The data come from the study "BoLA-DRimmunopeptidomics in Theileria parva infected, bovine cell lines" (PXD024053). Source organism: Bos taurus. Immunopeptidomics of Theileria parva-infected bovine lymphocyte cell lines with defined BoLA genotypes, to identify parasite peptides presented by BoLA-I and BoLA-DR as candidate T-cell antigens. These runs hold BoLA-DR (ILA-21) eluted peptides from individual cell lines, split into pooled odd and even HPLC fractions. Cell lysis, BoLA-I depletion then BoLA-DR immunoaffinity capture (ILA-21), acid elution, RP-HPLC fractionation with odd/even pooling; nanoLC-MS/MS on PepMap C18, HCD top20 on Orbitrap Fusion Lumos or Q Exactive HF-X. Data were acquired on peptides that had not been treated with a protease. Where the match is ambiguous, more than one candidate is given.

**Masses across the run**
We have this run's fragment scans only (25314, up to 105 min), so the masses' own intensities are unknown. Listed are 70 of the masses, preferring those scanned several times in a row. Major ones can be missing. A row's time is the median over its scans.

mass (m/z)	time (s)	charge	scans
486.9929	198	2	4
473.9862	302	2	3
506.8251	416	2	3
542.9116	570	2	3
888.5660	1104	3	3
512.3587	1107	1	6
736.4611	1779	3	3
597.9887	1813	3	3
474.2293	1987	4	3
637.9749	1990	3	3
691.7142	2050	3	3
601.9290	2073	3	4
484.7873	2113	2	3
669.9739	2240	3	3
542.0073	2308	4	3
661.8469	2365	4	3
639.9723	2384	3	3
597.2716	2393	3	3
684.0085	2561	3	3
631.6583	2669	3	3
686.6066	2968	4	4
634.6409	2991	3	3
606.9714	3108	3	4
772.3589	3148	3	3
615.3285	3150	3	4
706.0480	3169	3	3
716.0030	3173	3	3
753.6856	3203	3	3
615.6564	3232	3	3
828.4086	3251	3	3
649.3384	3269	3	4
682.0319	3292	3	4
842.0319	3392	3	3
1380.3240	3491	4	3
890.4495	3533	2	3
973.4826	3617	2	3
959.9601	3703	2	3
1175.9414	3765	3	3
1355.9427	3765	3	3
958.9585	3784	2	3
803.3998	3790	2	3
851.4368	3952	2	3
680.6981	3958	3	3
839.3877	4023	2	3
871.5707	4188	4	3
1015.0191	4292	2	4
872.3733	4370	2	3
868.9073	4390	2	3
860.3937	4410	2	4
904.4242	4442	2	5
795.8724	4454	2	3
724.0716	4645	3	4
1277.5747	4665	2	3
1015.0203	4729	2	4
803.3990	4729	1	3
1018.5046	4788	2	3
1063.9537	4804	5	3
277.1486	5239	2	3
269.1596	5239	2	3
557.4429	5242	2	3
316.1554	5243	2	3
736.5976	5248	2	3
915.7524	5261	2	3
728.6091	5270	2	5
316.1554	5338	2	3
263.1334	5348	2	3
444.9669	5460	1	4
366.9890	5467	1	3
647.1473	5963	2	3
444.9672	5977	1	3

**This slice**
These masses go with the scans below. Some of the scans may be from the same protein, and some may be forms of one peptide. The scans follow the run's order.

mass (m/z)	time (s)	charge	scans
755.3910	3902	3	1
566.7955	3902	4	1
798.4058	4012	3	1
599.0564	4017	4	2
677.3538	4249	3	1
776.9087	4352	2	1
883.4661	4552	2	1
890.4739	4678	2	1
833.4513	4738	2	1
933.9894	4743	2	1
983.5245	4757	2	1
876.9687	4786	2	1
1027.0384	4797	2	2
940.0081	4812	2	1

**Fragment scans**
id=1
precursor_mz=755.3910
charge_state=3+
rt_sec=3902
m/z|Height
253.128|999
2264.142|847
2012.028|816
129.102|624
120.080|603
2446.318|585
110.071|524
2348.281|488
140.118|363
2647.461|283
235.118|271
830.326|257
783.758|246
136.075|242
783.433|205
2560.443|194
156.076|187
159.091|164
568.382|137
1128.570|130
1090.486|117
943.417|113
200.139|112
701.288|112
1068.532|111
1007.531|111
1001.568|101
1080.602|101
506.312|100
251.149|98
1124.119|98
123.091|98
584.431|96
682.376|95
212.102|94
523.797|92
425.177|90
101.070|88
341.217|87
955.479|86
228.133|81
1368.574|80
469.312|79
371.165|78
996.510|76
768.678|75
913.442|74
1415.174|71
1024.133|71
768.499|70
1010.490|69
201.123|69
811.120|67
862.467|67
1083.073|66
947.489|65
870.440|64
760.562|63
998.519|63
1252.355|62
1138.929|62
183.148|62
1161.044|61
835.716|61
Ions assigned: 156.076 -> y1, 253.128 -> y2, 425.177 -> y4, 701.288 -> y6, 830.326 -> y7, 943.417 -> y8, 1090.486 -> y9, 1368.574 -> y11, 1068.532 -> y18²⁺, 469.312 -> b4, 568.382 -> b5, 768.499 -> b7, 506.312 -> b9²⁺, 2012.028 -> b17, 235.118 -> y2-H2O, 1010.490 -> y17-NH3²⁺, 2264.142 -> prec, 341.217 -> int(VQI), 101.070 -> Imm-Q, 110.071 -> Imm-H, 120.080 -> Imm-F, 136.075 -> Imm-Y
Assignment: KVQIVSIKDYFLEFEGDPH
ID confidence: confident
From: G protein subunit alpha 13 (GNA13, G5E6P3)

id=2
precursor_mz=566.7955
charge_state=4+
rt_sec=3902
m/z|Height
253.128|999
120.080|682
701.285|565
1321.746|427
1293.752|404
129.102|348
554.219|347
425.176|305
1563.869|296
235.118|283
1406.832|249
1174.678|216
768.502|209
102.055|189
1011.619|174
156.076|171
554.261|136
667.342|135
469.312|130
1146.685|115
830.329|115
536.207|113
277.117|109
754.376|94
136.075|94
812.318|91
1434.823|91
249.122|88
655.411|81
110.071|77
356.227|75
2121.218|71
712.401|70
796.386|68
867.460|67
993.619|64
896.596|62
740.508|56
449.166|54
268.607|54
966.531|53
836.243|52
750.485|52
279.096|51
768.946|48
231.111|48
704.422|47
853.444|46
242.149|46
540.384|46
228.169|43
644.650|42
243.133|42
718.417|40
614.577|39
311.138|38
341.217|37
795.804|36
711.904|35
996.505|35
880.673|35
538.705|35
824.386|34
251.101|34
The same neutral mass as scan 1, in a different charge state and at about the same time. Recurring here: that scan's b4, b7, y1, y2, y4, y6 and y7.
Ions assigned: 156.076 -> y1, 253.128 -> y2, 425.176 -> y4, 554.219 -> y5, 701.285 -> y6, 830.329 -> y7, 228.169 -> b2, 356.227 -> b3, 469.312 -> b4, 655.411 -> b6, 768.502 -> b7, 896.596 -> b8, 1011.619 -> b9, 1174.678 -> b10, 1321.746 -> b11, 1434.823 -> b12, 1563.869 -> b13, 235.118 -> y2-H2O, 536.207 -> y5-H2O, 268.607 -> y5-H2O²⁺, 812.318 -> y7-H2O, 750.485 -> b7-H2O, 1146.685 -> a10, 1293.752 -> a11, 1406.832 -> a12, 242.149 -> int(QI), 243.133 -> int(LE), 249.122 -> int(EF-CO), 251.101 -> int(DY-CO), 277.117 -> int(EF), 279.096 -> int(DY), 311.138 -> int(YF), 341.217 -> int(VQI), 449.166 -> int(FEGD), 554.261 -> int(KDYF), 102.055 -> Imm-E, 110.071 -> Imm-H, 120.080 -> Imm-F, 136.075 -> Imm-Y
Assignment: KVQIVSIKDYFLEFEGDPH
ID confidence: confident
From: G protein subunit alpha 13 (GNA13, G5E6P3)

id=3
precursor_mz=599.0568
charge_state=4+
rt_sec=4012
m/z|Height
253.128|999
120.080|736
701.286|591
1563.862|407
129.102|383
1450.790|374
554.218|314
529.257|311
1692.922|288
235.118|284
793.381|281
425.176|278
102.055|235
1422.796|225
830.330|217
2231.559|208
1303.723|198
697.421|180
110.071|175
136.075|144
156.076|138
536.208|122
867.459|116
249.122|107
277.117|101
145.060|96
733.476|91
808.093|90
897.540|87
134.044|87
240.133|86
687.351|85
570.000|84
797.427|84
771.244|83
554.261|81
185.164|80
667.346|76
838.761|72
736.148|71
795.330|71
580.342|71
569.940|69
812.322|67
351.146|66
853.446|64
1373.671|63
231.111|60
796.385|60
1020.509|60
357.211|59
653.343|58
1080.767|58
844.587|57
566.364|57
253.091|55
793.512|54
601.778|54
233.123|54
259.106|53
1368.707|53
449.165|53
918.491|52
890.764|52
Relative to scan 2, the neutral mass is about 129.05 Da heavier. Recurring here: scan 2's y1, y2, y4, y5, y6 and y7. Moved by the same mass: scan 2's b2 to 357.211 (b3 here), b7 to 897.540 (b8 here), b10 to 1303.723 (b11 here), b11 to 1450.790 (b12 here), b12 to 1563.862 (b13 here).
Ions assigned: 156.076 -> y1, 253.128 -> y2, 425.176 -> y4, 554.218 -> y5, 701.286 -> y6, 351.146 -> y6²⁺, 830.330 -> y7, 357.211 -> b3, 697.421 -> b6, 897.540 -> b8, 1303.723 -> b11, 1450.790 -> b12, 1563.862 -> b13, 1692.922 -> b14, 235.118 -> y2-H2O, 536.208 -> y5-H2O, 812.322 -> y7-H2O, 240.133 -> b2-H2O, 580.342 -> b5-H2O, 102.055 -> a1, 1422.796 -> a12, 249.122 -> int(EF-CO), 259.106 -> int(EF-H2O), 277.117 -> int(EF), 449.165 -> int(FEGD), 554.261 -> int(KDYF), 110.071 -> Imm-H, 120.080 -> Imm-F, 136.075 -> Imm-Y
Assignment: EKVQIVSIKDYFLEFEGDPH
ID confidence: confident
From: G protein subunit alpha 13 (GNA13, G5E6P3)

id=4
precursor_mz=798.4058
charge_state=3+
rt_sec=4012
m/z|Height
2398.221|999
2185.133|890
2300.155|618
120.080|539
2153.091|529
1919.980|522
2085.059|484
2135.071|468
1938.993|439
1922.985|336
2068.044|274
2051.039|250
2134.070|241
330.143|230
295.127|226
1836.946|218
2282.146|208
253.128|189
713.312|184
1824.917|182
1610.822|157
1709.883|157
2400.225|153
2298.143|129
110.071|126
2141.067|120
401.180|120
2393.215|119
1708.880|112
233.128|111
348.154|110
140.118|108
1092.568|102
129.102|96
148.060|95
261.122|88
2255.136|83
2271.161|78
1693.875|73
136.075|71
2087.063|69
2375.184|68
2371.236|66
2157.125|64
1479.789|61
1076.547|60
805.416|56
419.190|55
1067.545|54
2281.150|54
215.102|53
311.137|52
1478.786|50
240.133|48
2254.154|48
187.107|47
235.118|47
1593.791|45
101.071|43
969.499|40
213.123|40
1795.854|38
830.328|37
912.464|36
Compared with scan 1, the neutral mass is about 129.04 Da heavier. The peaks in common include scan 1's y2 and y7. Moved by the same mass: that scan's b17 to 2141.067 (b18 here).
Ions assigned: 253.128 -> y2, 830.328 -> y7, 1795.854 -> y15, 2141.067 -> b18, 235.118 -> y2-H2O, 240.133 -> b2-H2O, 2393.215 -> prec, 101.071 -> Imm-Q, 110.071 -> Imm-H, 120.080 -> Imm-F, 136.075 -> Imm-Y
Assignment: EKVQIVSIKDYFLEFEGDPH
ID confidence: possible
From: G protein subunit alpha 13 (GNA13, G5E6P3), if the peptide is right

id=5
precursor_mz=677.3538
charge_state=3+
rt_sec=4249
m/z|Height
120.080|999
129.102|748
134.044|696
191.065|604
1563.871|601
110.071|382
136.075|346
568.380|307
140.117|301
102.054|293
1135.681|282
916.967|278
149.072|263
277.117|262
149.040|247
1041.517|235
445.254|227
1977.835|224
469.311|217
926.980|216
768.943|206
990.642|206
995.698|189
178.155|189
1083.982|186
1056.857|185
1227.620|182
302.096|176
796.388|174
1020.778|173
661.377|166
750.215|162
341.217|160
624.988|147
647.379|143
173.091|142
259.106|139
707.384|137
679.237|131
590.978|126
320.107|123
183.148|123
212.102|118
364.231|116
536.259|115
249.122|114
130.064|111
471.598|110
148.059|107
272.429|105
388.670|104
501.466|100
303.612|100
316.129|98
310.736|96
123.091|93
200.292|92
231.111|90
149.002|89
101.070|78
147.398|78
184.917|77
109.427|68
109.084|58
Against scan 1, this peptide measures about 234.11 Da lighter. Shared peaks include scan 1's b4 and b5. Shifted by that mass: scan 1's y4 to 191.065 (y2 here).
Ions assigned: 134.044 -> y1, 191.065 -> y2, 320.107 -> y3, 469.311 -> b4, 568.380 -> b5, 661.377 -> b11²⁺, 1563.871 -> b13, 302.096 -> y3-H2O, 341.217 -> int(VQI), 101.070 -> Imm-Q, 102.054 -> Imm-E, 120.080 -> Imm-F, 136.075 -> Imm-Y
Assignment: KVQIVSIKDYFLEFEGD
ID confidence: probable
From: G protein subunit alpha 13 (GNA13, G5E6P3)

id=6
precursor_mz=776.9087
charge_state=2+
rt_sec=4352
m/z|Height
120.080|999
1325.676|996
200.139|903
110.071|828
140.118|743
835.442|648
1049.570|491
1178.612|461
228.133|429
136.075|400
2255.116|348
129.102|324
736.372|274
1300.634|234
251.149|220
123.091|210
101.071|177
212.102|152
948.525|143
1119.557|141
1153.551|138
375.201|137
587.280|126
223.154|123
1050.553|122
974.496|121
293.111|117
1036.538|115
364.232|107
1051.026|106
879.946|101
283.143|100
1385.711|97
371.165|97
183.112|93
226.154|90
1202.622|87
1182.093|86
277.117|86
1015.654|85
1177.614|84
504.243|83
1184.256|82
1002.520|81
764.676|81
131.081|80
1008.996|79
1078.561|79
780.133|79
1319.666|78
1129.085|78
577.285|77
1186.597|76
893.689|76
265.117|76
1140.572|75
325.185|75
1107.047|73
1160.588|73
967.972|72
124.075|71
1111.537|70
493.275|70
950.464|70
Ions assigned: 736.372 -> y6, 835.442 -> y7, 948.525 -> y8, 1049.570 -> y9, 1178.612 -> y10, 1325.676 -> y11, 228.133 -> b2, 375.201 -> b3, 504.243 -> b4, 587.280 -> b5-H2O, 200.139 -> a2, 277.117 -> int(FE), 120.080 -> Imm-F
Assignment: NIFETIVNNRVFS
ID confidence: confident
From: G protein subunit alpha 13 (GNA13, G5E6P3)

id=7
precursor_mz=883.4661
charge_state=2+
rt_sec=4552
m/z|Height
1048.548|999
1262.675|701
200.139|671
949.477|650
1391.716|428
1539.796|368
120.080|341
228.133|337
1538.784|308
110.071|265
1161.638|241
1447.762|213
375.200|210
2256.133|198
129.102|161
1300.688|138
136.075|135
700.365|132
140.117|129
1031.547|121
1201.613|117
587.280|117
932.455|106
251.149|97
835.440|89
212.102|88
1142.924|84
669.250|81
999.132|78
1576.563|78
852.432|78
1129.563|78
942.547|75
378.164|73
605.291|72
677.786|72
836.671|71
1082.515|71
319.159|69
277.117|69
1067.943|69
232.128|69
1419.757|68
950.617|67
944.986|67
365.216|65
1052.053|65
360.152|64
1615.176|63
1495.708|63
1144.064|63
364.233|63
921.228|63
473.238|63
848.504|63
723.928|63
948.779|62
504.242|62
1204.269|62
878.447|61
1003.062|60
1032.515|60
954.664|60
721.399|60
Compared with scan 6, the neutral mass is about 213.11 Da heavier. Shared peaks include scan 6's b2, b3 and b4. Shifted by that mass: that scan's y6 to 949.477 (y8 here), y7 to 1048.548 (y9 here), y8 to 1161.638 (y10 here), y9 to 1262.675 (y11 here), y10 to 1391.716 (y12 here).
Ions assigned: 232.128 -> y2, 319.159 -> y3, 721.399 -> y6, 835.440 -> y7, 949.477 -> y8, 1048.548 -> y9, 1161.638 -> y10, 1262.675 -> y11, 1391.716 -> y12, 1538.784 -> y13, 228.133 -> b2, 375.200 -> b3, 504.242 -> b4, 605.291 -> b5, 1201.613 -> b10, 1300.688 -> b11, 1447.762 -> b12, 932.455 -> y8-NH3, 587.280 -> b5-H2O, 700.365 -> b6-H2O, 200.139 -> a2, 1419.757 -> a12, 277.117 -> int(FE), 360.152 -> int(FET-H2O), 378.164 -> int(FET), 120.080 -> Imm-F, 1539.796 -> y13 isotope
Assignment: NIFETIVNNRVFSNV
ID confidence: confident
From: G protein subunit alpha 13 (GNA13, G5E6P3)

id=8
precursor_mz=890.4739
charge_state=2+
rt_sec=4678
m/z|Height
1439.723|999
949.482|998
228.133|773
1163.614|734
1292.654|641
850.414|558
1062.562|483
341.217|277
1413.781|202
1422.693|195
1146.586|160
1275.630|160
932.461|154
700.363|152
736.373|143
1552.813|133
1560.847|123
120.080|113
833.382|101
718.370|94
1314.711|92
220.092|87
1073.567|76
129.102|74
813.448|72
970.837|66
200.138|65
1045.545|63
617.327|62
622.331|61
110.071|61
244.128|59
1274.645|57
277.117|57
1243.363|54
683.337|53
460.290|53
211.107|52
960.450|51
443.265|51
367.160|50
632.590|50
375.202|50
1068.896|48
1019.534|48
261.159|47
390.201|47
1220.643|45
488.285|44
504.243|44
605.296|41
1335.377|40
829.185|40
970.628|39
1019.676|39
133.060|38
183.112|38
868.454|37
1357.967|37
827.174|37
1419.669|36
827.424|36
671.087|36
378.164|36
Ions assigned: 133.060 -> y1, 220.092 -> y2, 367.160 -> y3, 622.331 -> y5, 736.373 -> y6, 850.414 -> y7, 949.482 -> y8, 1062.562 -> y9, 1163.614 -> y10, 1292.654 -> y11, 1439.723 -> y12, 1552.813 -> y13, 228.133 -> b2, 341.217 -> b3, 488.285 -> b4, 617.327 -> b5, 718.370 -> b6, 1314.711 -> b11, 1413.781 -> b12, 1560.847 -> b13, 605.296 -> y5-NH3, 833.382 -> y7-NH3, 932.461 -> y8-NH3, 1045.545 -> y9-NH3, 1146.586 -> y10-NH3, 1274.645 -> y11-H2O, 1275.630 -> y11-NH3, 1422.693 -> y12-NH3, 211.107 -> b2-NH3, 700.363 -> b6-H2O, 813.448 -> b7-H2O, 200.138 -> a2, 460.290 -> a4, 261.159 -> int(IF), 277.117 -> int(FE), 375.202 -> int(NIF), 378.164 -> int(FET), 390.201 -> int(IFE), 504.243 -> int(NIFE), 120.080 -> Imm-F
Assignment: LNIFETIVNNRVFSN
ID confidence: confident
From: G protein subunit alpha 13 (GNA13, G5E6P3)

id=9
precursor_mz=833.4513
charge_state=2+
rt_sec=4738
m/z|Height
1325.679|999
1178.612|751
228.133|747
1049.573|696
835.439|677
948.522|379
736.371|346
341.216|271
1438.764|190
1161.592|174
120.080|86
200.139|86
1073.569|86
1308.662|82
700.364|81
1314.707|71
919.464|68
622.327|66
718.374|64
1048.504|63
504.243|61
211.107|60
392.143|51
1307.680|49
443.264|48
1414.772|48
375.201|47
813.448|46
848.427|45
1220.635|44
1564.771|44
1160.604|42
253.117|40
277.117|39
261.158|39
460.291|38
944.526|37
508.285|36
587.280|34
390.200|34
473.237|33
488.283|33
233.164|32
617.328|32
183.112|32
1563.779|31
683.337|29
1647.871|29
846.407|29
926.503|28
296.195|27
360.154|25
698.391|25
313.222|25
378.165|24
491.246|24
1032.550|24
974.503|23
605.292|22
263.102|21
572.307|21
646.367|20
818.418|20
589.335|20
Against scan 6, this peptide measures about 113.09 Da heavier. Recurring here: scan 6's y6, y7, y8, y9, y10 and y11. Shifted by that mass: scan 6's b2 to 341.216 (b3 here), b3 to 488.283 (b4 here), b4 to 617.328 (b5 here).
Ions assigned: 253.117 -> y2, 508.285 -> y4, 622.327 -> y5, 736.371 -> y6, 835.439 -> y7, 948.522 -> y8, 1049.573 -> y9, 1178.612 -> y10, 1325.679 -> y11, 1438.764 -> y12, 228.133 -> b2, 341.216 -> b3, 488.283 -> b4, 617.328 -> b5, 718.374 -> b6, 1314.707 -> b11, 818.418 -> y7-NH3, 1032.550 -> y9-NH3, 1160.604 -> y10-H2O, 1161.592 -> y10-NH3, 1307.680 -> y11-H2O, 1308.662 -> y11-NH3, 211.107 -> b2-NH3, 700.364 -> b6-H2O, 813.448 -> b7-H2O, 698.391 -> b12-H2O²⁺, 200.139 -> a2, 313.222 -> a3, 460.291 -> a4, 589.335 -> a5, 233.164 -> int(IF-CO), 261.158 -> int(IF), 277.117 -> int(FE), 360.154 -> int(FET-H2O), 375.201 -> int(NIF), 378.165 -> int(FET), 390.200 -> int(IFE), 491.246 -> int(IFET), 504.243 -> int(NIFE), 120.080 -> Imm-F
Assignment: LNIFETIVNNRVFS
ID confidence: confident
From: G protein subunit alpha 13 (GNA13, G5E6P3)
Probably mixed in: FDEILEASDGIMVAR, 2+, precursor 833.41. Ions: 263.102 -> b2, 392.143 -> b3, 646.367 -> y6, 848.427 -> y8, 919.464 -> y9, 1048.504 -> y10

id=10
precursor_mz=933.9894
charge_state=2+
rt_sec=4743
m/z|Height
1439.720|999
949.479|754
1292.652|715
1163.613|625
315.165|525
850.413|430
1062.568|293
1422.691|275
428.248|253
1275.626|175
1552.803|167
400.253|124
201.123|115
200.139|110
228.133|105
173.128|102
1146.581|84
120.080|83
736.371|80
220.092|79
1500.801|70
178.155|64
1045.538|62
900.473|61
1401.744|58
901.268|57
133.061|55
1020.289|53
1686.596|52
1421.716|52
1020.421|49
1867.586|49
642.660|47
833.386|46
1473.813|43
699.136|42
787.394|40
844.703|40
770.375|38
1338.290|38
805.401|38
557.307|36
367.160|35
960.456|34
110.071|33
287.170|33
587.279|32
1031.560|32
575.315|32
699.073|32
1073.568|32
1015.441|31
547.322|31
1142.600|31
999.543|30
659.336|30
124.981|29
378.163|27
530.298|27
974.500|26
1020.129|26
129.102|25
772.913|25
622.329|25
Against scan 8, the neutral mass is about 87.03 Da heavier. Shared peaks include scan 8's y6, y7, y8, y9, y10, y11, y12 and y13. Shifted by that mass: scan 8's b2 to 315.165 (b3 here), b3 to 428.248 (b4 here), b4 to 575.315 (b5 here), b6 to 805.401 (b7 here), b11 to 1401.744 (b12 here).
Ions assigned: 133.061 -> y1, 220.092 -> y2, 367.160 -> y3, 622.329 -> y5, 736.371 -> y6, 850.413 -> y7, 949.479 -> y8, 1062.568 -> y9, 1163.613 -> y10, 1292.652 -> y11, 1439.720 -> y12, 1552.803 -> y13, 201.123 -> b2, 315.165 -> b3, 428.248 -> b4, 575.315 -> b5, 805.401 -> b7, 1401.744 -> b12, 1500.801 -> b13, 833.386 -> y7-NH3, 1045.538 -> y9-NH3, 1146.581 -> y10-NH3, 1275.626 -> y11-NH3, 1421.716 -> y12-H2O, 1422.691 -> y12-NH3, 557.307 -> b5-H2O, 787.394 -> b7-H2O, 900.473 -> b8-H2O, 999.543 -> b9-H2O, 173.128 -> a2, 287.170 -> a3, 400.253 -> a4, 547.322 -> a5, 200.139 -> int(LN-CO), 228.133 -> int(LN), 378.163 -> int(FET), 120.080 -> Imm-F
Assignment: SLNIFETIVNNRVFSN
ID confidence: confident
From: G protein subunit alpha 13 (GNA13, G5E6P3)

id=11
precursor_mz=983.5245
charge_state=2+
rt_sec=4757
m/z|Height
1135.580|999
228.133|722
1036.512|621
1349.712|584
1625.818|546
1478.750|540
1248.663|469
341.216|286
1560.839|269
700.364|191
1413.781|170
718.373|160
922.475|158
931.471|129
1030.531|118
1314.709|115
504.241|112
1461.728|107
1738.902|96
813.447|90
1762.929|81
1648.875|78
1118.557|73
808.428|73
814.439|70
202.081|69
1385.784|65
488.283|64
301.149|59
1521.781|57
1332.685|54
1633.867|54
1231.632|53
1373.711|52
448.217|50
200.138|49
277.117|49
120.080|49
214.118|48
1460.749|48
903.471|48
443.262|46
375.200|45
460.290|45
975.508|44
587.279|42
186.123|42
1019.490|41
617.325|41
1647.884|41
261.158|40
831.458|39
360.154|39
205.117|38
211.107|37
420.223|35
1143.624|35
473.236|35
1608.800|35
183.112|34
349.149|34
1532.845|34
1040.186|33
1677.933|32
Compared with scan 8, the neutral mass is about 186.10 Da heavier. Shared peaks include scan 8's b2, b3, b4, b5, b6, b11, b12 and b13. Moved by the same mass: that scan's y5 to 808.428 (y7 here), y6 to 922.475 (y8 here), y7 to 1036.512 (y9 here), y8 to 1135.580 (y10 here), y9 to 1248.663 (y11 here).
Ions assigned: 205.117 -> y2, 808.428 -> y7, 922.475 -> y8, 1036.512 -> y9, 1135.580 -> y10, 1248.663 -> y11, 1349.712 -> y12, 1478.750 -> y13, 1625.818 -> y14, 1738.902 -> y15, 228.133 -> b2, 341.216 -> b3, 488.283 -> b4, 617.325 -> b5, 718.373 -> b6, 831.458 -> b7, 1314.709 -> b11, 1413.781 -> b12, 1560.839 -> b13, 1647.884 -> b14, 301.149 -> y3-H2O, 1019.490 -> y9-NH3, 1118.557 -> y10-NH3, 1231.632 -> y11-NH3, 1332.685 -> y12-NH3, 1460.749 -> y13-H2O, 1461.728 -> y13-NH3, 1608.800 -> y14-NH3, 211.107 -> b2-NH3, 700.364 -> b6-H2O, 813.447 -> b7-H2O, 200.138 -> a2, 460.290 -> a4, 1385.784 -> a12, 1532.845 -> a13, 186.123 -> int(VN-CO), 202.081 -> int(SN), 214.118 -> int(VN), 261.158 -> int(IF), 277.117 -> int(FE), 349.149 -> int(FSN), 375.200 -> int(NIF), 448.217 -> int(VFSN), 504.241 -> int(NIFE), 120.080 -> Imm-F, 1648.875 -> b14 isotope
Assignment: LNIFETIVNNRVFSNVS
ID confidence: confident
From: G protein subunit alpha 13 (GNA13, G5E6P3)

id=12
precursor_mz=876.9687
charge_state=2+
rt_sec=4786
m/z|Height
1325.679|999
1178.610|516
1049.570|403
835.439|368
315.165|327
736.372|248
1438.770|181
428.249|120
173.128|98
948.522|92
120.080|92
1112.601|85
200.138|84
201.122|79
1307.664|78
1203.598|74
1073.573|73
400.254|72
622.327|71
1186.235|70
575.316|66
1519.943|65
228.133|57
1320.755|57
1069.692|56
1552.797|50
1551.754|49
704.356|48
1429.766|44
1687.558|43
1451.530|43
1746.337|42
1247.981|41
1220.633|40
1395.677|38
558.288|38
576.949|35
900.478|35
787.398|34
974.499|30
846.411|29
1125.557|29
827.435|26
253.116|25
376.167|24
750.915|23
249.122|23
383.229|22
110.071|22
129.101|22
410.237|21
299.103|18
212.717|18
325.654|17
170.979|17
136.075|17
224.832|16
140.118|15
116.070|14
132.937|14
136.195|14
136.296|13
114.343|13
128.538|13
Relative to scan 9, this peptide measures about 87.03 Da heavier. Shared peaks include that scan's y5, y6, y7, y8, y9, y10, y11 and y12. Moved by the same mass: scan 9's b2 to 315.165 (b3 here), b3 to 428.249 (b4 here), b4 to 575.316 (b5 here), b5 to 704.356 (b6 here).
Ions assigned: 253.116 -> y2, 622.327 -> y5, 736.372 -> y6, 835.439 -> y7, 948.522 -> y8, 1049.570 -> y9, 1178.610 -> y10, 1325.679 -> y11, 1438.770 -> y12, 1552.797 -> y13, 201.122 -> b2, 315.165 -> b3, 428.249 -> b4, 575.316 -> b5, 704.356 -> b6, 750.915 -> b13²⁺, 1307.664 -> y11-H2O, 410.237 -> b4-H2O, 558.288 -> b5-NH3, 787.398 -> b7-H2O, 900.478 -> b8-H2O, 173.128 -> a2, 400.254 -> a4, 200.138 -> int(LN-CO), 228.133 -> int(LN), 120.080 -> Imm-F
Assignment: SLNIFETIVNNRVFS
ID confidence: confident
From: G protein subunit alpha 13 (GNA13, G5E6P3)

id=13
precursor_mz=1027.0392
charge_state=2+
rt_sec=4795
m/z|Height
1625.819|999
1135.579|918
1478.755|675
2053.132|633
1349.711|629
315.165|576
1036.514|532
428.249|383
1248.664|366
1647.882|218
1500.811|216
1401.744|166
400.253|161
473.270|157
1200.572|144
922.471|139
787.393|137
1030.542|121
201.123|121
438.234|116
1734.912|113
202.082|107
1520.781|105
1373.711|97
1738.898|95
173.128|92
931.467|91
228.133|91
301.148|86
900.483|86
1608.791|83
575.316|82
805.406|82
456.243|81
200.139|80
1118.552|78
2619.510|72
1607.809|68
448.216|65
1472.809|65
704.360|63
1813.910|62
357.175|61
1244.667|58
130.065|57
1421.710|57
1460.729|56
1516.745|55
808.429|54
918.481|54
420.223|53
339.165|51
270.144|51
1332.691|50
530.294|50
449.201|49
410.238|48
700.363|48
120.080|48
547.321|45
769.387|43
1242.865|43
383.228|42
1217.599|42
Relative to scan 11, the neutral mass is about 87.03 Da heavier. Recurring here: that scan's y8, y9, y10, y11, y12, y13, y14 and y15. Shifted by that mass: scan 11's b2 to 315.165 (b3 here), b3 to 428.249 (b4 here), b4 to 575.316 (b5 here), b5 to 704.360 (b6 here), b6 to 805.406 (b7 here).
Ions assigned: 808.429 -> y7, 922.471 -> y8, 1036.514 -> y9, 1135.579 -> y10, 1248.664 -> y11, 1349.711 -> y12, 1478.755 -> y13, 1625.819 -> y14, 1738.898 -> y15, 201.123 -> b2, 315.165 -> b3, 428.249 -> b4, 575.316 -> b5, 704.360 -> b6, 805.406 -> b7, 918.481 -> b8, 1401.744 -> b12, 1500.811 -> b13, 1647.882 -> b14, 1734.912 -> b15, 301.148 -> y3-H2O, 1118.552 -> y10-NH3, 1332.691 -> y12-NH3, 1607.809 -> y14-H2O, 1608.791 -> y14-NH3, 410.238 -> b4-H2O, 787.393 -> b7-H2O, 900.483 -> b8-H2O, 173.128 -> a2, 400.253 -> a4, 547.321 -> a5, 1472.809 -> a13, 200.139 -> int(LN-CO), 202.082 -> int(SN), 228.133 -> int(LN), 448.216 -> int(VFSN), 120.080 -> Imm-F
Assignment: SLNIFETIVNNRVFSNVS
ID confidence: confident
From: G protein subunit alpha 13 (GNA13, G5E6P3)

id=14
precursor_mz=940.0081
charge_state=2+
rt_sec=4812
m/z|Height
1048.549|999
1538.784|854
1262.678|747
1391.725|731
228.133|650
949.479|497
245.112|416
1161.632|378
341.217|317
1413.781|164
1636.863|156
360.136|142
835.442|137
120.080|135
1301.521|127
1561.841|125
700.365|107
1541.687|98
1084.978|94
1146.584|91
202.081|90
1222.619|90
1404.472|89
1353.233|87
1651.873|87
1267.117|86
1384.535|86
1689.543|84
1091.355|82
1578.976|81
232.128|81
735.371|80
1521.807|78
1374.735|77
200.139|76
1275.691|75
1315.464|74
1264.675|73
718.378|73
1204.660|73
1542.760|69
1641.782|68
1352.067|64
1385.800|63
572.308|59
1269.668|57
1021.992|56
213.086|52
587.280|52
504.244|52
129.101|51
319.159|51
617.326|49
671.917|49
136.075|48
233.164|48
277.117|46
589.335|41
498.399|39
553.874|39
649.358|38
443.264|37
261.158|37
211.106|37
Compared with scan 11, this peptide measures about 87.03 Da lighter. Shared peaks include scan 11's b2, b3, b5, b6 and b12. Moved by the same mass: that scan's y8 to 835.442 (y7 here), y9 to 949.479 (y8 here), y10 to 1048.549 (y9 here), y11 to 1161.632 (y10 here), y12 to 1262.678 (y11 here).
Ions assigned: 232.128 -> y2, 319.159 -> y3, 835.442 -> y7, 949.479 -> y8, 1048.549 -> y9, 1161.632 -> y10, 1262.678 -> y11, 1391.725 -> y12, 1538.784 -> y13, 1651.873 -> y14, 228.133 -> b2, 341.217 -> b3, 617.326 -> b5, 718.378 -> b6, 1413.781 -> b12, 211.106 -> b2-NH3, 700.365 -> b6-H2O, 200.139 -> a2, 589.335 -> a5, 202.081 -> int(SN), 233.164 -> int(IF-CO), 261.158 -> int(IF), 277.117 -> int(FE), 504.244 -> int(NIFE), 120.080 -> Imm-F
Assignment: LNIFETIVNNRVFSNV
ID confidence: confident
From: G protein subunit alpha 13 (GNA13, G5E6P3)
Probably mixed in: IVDMLYLKDLAFVDPE, 2+, precursor 940.99. Ions: 245.112 -> y2, 360.136 -> y3, 572.308 -> b5, 735.371 -> b6, 1204.660 -> b10, 1275.691 -> b11, 1636.863 -> b14

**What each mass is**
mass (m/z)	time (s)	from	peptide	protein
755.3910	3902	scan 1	KVQIVSIKDYFLEFEGDPH	GNA13
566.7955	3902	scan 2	KVQIVSIKDYFLEFEGDPH	GNA13
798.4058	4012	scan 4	EKVQIVSIKDYFLEFEGDPH (uncertain)	GNA13, if the peptide is right
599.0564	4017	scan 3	EKVQIVSIKDYFLEFEGDPH	GNA13
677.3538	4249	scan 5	KVQIVSIKDYFLEFEGD	GNA13
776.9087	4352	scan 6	NIFETIVNNRVFS	GNA13
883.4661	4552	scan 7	NIFETIVNNRVFSNV	GNA13
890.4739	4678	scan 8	LNIFETIVNNRVFSN	GNA13
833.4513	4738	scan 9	LNIFETIVNNRVFS	GNA13
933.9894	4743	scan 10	SLNIFETIVNNRVFSN	GNA13
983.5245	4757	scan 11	LNIFETIVNNRVFSNVS	GNA13
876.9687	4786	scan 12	SLNIFETIVNNRVFS	GNA13
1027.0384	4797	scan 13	SLNIFETIVNNRVFSNVS	GNA13
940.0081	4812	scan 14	LNIFETIVNNRVFSNV	GNA13

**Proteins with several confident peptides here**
- Scans 1, 2, 3, 5, 6, 7, 8, 9, 10, 11, 12, 13 and 14: 12 peptides of G protein subunit alpha 13 (GNA13, G5E6P3). These scans cover residues 268-285 and 298-317 of its 398 residues. Scan 4 may belong here too.